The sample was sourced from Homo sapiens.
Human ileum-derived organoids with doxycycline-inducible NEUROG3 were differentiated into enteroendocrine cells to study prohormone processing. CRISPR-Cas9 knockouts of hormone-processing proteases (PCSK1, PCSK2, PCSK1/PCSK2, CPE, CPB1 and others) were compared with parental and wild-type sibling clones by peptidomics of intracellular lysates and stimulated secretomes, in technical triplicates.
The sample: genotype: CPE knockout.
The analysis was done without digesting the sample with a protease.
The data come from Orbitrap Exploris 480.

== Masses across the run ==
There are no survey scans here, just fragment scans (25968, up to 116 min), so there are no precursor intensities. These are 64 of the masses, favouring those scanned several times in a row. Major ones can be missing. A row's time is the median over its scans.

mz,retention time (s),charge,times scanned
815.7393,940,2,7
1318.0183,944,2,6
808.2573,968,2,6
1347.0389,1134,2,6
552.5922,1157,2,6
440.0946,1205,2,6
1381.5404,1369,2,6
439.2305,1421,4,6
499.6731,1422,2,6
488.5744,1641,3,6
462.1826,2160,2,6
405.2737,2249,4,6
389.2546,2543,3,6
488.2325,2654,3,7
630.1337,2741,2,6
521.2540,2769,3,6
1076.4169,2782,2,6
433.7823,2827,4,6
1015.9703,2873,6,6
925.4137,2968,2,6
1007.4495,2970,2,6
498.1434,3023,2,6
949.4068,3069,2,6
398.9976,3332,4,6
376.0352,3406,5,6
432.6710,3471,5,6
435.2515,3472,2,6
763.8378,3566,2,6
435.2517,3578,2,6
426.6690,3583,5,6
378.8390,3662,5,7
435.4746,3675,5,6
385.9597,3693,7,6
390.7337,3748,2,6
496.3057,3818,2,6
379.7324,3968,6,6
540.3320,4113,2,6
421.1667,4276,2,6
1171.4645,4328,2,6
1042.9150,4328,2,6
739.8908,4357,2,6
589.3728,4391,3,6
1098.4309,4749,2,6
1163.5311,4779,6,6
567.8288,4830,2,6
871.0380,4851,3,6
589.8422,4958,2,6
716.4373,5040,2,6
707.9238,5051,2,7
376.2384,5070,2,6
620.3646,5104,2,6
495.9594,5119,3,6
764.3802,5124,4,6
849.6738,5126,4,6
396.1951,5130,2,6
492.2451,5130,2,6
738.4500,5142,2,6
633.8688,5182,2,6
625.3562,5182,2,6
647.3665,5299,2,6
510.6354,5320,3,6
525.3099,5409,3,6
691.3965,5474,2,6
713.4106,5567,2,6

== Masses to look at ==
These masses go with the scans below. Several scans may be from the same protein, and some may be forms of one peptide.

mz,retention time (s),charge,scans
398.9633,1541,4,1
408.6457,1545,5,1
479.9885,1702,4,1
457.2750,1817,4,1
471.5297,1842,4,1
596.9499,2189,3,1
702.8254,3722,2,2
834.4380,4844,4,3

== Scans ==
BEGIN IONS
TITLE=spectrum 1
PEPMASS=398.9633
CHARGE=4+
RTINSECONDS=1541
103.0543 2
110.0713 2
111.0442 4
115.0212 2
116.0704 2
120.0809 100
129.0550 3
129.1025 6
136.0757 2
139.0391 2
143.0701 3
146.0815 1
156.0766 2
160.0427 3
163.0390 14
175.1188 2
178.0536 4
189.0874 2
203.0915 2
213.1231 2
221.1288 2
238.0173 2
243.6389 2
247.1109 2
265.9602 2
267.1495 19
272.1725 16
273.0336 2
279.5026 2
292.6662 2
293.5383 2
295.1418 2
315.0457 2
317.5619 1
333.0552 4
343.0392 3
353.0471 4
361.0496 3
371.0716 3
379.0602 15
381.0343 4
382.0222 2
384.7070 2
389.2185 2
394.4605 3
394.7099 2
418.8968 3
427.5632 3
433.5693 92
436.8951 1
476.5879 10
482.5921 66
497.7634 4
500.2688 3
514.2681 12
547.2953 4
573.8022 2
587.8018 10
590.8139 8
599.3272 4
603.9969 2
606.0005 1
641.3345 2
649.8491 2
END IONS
Peak annotations: {"y1": 175.1188, "y2": 272.1725, "y7 2+": 384.7070, "y11 2+": 599.3272, "y12 2+": 649.8491, "y12 3+": 433.5693, "y13 3+": 482.5921, "b2": 295.1418, "y9-NH3 2+": 497.7634, "y10-NH3 2+": 547.2953, "y11-NH3 2+": 590.8139, "y12-NH3 2+": 641.3345, "a2": 267.1495, "precursor-H2O 4+": 394.4605, "precursor-NH3 4+": 394.7099, "TS internal": 189.0874, "F immonium": 120.0809}
ID: FFTSVSRPGRGEPR
Probability: 90%
Source protein: HLA class I histocompatibility antigen, A alpha chain (HLA-A, P04439)

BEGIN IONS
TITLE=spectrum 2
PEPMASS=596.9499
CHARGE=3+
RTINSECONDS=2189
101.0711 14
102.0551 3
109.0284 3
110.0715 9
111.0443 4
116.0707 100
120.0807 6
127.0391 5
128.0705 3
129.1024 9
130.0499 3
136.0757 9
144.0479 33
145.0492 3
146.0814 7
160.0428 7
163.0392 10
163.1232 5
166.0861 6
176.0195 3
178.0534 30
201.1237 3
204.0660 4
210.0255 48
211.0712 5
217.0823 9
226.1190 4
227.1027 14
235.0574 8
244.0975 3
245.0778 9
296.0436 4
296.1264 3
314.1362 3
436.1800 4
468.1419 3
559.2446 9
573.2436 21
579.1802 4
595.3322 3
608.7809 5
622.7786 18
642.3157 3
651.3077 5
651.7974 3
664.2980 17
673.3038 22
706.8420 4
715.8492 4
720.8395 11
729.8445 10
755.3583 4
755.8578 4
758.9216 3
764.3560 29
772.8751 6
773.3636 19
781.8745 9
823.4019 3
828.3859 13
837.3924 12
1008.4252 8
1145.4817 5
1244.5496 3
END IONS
Peak annotations: {"y1": 116.0707, "b2": 245.0778, "b8": 1008.4252, "b9": 1145.4817, "b9 2+": 573.2436, "b10": 1244.5496, "b10 2+": 622.7786, "b11 2+": 673.3038, "b12 2+": 729.8445, "b13 2+": 773.3636, "b14 2+": 837.3924, "y2-H2O": 226.1190, "y2-NH3": 227.1027, "y3-NH3": 314.1362, "b11-H2O 2+": 664.2980, "b12-H2O 2+": 720.8395, "b13-H2O 2+": 764.3560, "b14-H2O 2+": 828.3859, "a2": 217.0823, "VT internal": 201.1237, "Q immonium": 101.0711, "E immonium": 102.0551, "H immonium": 110.0715, "Y immonium": 136.0757}
ID: DEYAC[+57.0215]RVNHVTLSQP
Probability: 99%
Source protein: Beta-2-microglobulin (B2M, P61769)

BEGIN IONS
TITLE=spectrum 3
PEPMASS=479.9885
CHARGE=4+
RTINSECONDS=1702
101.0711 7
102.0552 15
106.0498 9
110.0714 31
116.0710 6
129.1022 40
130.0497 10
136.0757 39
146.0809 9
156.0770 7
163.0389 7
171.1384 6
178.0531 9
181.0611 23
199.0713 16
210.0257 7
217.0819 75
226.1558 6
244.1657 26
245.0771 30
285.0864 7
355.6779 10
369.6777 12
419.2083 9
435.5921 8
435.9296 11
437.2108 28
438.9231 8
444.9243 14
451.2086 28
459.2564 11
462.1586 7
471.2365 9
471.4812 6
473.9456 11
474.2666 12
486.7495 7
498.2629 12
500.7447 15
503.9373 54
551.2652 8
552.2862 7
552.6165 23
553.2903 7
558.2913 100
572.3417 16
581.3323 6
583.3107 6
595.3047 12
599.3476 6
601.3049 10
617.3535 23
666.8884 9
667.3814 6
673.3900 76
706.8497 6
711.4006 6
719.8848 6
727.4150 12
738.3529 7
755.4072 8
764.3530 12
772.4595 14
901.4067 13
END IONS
Peak annotations: {"y2": 244.1657, "y4": 459.2564, "y5": 572.3417, "y6": 673.3900, "y7": 772.4595, "y12 2+": 719.8848, "y13 2+": 755.4072, "y13 3+": 503.9373, "y14 3+": 558.2913, "y15 3+": 601.3049, "b2": 245.0771, "y1-H2O": 129.1022, "y2-H2O": 226.1558, "b13-H2O 2+": 764.3530, "a2": 217.0819, "Q immonium": 101.0711, "E immonium": 102.0552, "H immonium": 110.0714, "Y immonium": 136.0757}
ID: DEYAC[+57.0215]RVNHVTLSQPK
Probability: 99%
Source protein: Beta-2-microglobulin (B2M, P61769)

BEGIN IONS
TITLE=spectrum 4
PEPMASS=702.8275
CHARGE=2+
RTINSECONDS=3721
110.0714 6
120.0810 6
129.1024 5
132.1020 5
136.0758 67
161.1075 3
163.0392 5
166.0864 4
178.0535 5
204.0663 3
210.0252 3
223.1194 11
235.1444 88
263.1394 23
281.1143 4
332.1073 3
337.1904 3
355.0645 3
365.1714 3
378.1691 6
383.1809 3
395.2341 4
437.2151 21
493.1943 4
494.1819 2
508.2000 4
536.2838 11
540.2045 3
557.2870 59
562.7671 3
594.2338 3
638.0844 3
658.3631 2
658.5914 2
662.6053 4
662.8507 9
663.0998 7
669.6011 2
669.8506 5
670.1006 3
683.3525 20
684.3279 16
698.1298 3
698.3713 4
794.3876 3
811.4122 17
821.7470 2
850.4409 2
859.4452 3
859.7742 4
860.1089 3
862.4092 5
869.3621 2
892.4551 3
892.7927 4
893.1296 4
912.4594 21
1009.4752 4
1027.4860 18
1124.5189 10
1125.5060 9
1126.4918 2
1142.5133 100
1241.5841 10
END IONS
Peak annotations: {"y2": 281.1143, "y3": 437.2151, "y4": 536.2838, "y5": 683.3525, "y6": 811.4122, "y7": 912.4594, "y8": 1027.4860, "y9": 1142.5133, "y10": 1241.5841, "b2": 263.1394, "b3": 378.1691, "b4": 493.1943, "b7": 869.3621, "y6-NH3": 794.3876, "y8-H2O": 1009.4752, "a2": 235.1444, "DDT internal": 332.1073, "F immonium": 120.0810, "Y immonium": 136.0758}
ID: YVDDTQFVRFD
Probability: 99%
Source protein: HLA class I histocompatibility antigen, A alpha chain (HLA-A, P04439) (or a close relative)

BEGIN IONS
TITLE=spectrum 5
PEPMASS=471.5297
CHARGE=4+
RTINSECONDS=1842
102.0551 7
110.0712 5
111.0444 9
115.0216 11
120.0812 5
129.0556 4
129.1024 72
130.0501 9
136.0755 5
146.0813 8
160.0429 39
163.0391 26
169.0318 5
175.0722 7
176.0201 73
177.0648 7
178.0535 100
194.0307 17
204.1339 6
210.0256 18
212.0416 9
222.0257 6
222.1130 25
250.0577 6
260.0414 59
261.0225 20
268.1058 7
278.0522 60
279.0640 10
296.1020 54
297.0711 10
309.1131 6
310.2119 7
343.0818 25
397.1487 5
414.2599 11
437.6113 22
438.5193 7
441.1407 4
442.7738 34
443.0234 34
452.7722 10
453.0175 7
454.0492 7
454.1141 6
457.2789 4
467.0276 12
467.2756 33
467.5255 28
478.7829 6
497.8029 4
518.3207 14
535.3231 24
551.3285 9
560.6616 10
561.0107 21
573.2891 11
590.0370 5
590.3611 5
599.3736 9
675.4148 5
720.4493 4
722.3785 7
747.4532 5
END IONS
Peak annotations: {"y2": 204.1339, "y7 2+": 414.2599, "y8 2+": 478.7829, "y9 2+": 535.3231, "y10 2+": 599.3736, "y11 3+": 437.6113, "y13 3+": 518.3207, "y14 3+": 561.0107, "y15 3+": 590.0370, "y15 4+": 442.7738, "b5": 573.2891, "b14 3+": 560.6616, "y10-H2O 2+": 590.3611, "a2": 175.0722, "precursor-H2O 4+": 467.0276, "precursor-NH3 4+": 467.2756, "E immonium": 102.0551, "y15 4+ M+1": 443.0234, "precursor-NH3 4+ M+1": 467.5255}
ID: DSKIELKLEKREPLKG
Probability: 99%
Source protein: Lamina-associated polypeptide 2, isoforms beta/gamma (TMPO, P42167)

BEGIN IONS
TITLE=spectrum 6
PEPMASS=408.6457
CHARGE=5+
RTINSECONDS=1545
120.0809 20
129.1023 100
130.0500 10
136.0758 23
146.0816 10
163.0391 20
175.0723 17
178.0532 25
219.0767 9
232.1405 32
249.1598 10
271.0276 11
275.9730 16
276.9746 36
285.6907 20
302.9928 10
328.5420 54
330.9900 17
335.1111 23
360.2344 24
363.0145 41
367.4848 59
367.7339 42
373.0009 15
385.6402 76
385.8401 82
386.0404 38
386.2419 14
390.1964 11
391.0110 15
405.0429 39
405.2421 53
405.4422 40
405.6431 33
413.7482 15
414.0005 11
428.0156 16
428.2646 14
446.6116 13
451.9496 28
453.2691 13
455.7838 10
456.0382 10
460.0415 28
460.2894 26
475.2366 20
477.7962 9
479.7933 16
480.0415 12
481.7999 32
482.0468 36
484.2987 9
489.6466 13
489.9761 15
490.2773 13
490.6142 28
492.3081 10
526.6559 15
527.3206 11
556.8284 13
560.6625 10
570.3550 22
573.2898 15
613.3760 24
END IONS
Against scan 5, this peptide measures about 156.10 Da heavier. Recurring here: scan 5's b5 and b14 3+. Shifted by that mass, divided by the ion's charge: that scan's y2 to 360.2344 (y3 here), y7 2+ to 492.3081 (y8 2+ here), y8 2+ to 556.8284 (y9 2+ here), y9 2+ to 613.3760 (y10 2+ here), y11 3+ to 489.6466 (y12 3+ here).
Peak annotations: {"y2": 232.1405, "y3": 360.2344, "y5 2+": 285.6907, "y7 2+": 428.2646, "y8 2+": 492.3081, "y8 3+": 328.5420, "y9 2+": 556.8284, "y10 2+": 613.3760, "y11 3+": 451.9496, "y12 3+": 489.6466, "y14 3+": 570.3550, "y16 5+": 385.6402, "b5": 573.2898, "b12 3+": 490.6142, "b14 3+": 560.6625, "a2": 175.0723, "precursor-H2O 5+": 405.0429, "precursor-NH3 5+": 405.2421, "y16 5+ M+1": 385.8401, "y16 5+ M+2": 386.0404, "y16 5+ M+3": 386.2419, "precursor-NH3 5+ M+1": 405.4422, "precursor-NH3 5+ M+2": 405.6431}
ID: DSKIELKLEKREPLKGR
Probability: 99%
Source protein: Lamina-associated polypeptide 2, isoforms beta/gamma (TMPO, P42167)

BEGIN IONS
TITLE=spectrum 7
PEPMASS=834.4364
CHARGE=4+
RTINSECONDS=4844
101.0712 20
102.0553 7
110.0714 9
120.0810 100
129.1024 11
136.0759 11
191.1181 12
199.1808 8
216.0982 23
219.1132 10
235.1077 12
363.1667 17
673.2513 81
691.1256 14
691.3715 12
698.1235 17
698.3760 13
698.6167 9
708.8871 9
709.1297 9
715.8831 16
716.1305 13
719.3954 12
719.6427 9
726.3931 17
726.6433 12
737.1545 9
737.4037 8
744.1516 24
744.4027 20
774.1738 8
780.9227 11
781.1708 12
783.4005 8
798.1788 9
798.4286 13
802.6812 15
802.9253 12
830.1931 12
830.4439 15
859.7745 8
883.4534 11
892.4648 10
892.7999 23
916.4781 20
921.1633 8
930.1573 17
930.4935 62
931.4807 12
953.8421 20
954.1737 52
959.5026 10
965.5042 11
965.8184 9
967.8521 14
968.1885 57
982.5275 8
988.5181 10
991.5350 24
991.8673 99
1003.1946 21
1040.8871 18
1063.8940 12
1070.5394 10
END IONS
Peak annotations: none
ID: unknown

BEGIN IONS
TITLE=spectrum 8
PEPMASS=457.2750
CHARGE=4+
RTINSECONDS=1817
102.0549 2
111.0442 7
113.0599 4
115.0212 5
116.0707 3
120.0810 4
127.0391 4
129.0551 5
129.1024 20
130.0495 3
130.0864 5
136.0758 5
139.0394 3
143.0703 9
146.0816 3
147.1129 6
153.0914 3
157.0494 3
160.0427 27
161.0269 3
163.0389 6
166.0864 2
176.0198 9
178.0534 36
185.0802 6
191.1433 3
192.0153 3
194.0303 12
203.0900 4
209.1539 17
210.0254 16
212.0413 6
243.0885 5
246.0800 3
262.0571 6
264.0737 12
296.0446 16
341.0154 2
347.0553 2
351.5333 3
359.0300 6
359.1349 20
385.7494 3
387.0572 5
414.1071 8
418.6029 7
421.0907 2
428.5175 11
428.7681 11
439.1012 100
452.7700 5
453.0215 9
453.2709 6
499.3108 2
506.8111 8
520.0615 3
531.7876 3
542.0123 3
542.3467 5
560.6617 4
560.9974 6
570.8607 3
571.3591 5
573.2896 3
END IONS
Against scan 5, this peptide measures about 57.02 Da lighter. The peaks in common include scan 5's b5 and b14 3+. Shifted by that mass, divided by the ion's charge: scan 5's y2 to 147.1129 (y1 here), y7 2+ to 385.7494 (y6 2+ here), y9 2+ to 506.8111 (y8 2+ here), y10 2+ to 570.8607 (y9 2+ here), y11 3+ to 418.6029 (y10 3+ here).
Peak annotations: {"y1": 147.1129, "y6 2+": 385.7494, "y8 2+": 506.8111, "y9 2+": 570.8607, "y10 3+": 418.6029, "y12 3+": 499.3108, "y13 3+": 542.0123, "y14 4+": 428.5175, "b3 2+": 166.0864, "b5": 573.2896, "b14 3+": 560.6617, "y1-H2O": 129.1024, "y1-NH3": 130.0864, "precursor-H2O 4+": 452.7700, "precursor-NH3 4+": 453.0215, "E immonium": 102.0549, "y14 4+ M+1": 428.7681, "precursor-NH3 4+ M+1": 453.2709, "y13 3+ M+1": 542.3467, "b14 3+ M+1": 560.9974}
ID: DSKIELKLEKREPLK
Probability: 90%
Source protein: Lamina-associated polypeptide 2, isoforms beta/gamma (TMPO, P42167)

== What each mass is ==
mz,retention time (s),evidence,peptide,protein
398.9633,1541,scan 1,FFTSVSRPGRGEPR,HLA-A
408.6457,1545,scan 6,DSKIELKLEKREPLKGR,TMPO
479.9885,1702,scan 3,DEYAC[+57.0215]RVNHVTLSQPK,B2M
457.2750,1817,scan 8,DSKIELKLEKREPLK,TMPO
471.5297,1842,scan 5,DSKIELKLEKREPLKG,TMPO
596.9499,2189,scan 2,DEYAC[+57.0215]RVNHVTLSQP,B2M
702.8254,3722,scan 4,YVDDTQFVRFD,HLA-A (or a close relative)
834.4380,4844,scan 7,not assigned,-

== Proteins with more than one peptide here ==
- Scans 1 and 4: 2 peptides of HLA class I histocompatibility antigen, A alpha chain (HLA-A, P04439). These scans cover residues 32-45 and 51-61 of its 365 residues. 1 of the peptides could also come from a close relative.
- Scans 2 and 3: 2 peptides of Beta-2-microglobulin (B2M, P61769). These scans cover residues 96-111 of its 119 residues.
- Scans 5, 6 and 8: 3 peptides of Lamina-associated polypeptide 2, isoforms beta/gamma (TMPO, P42167). These scans cover residues 189-205 of its 454 residues.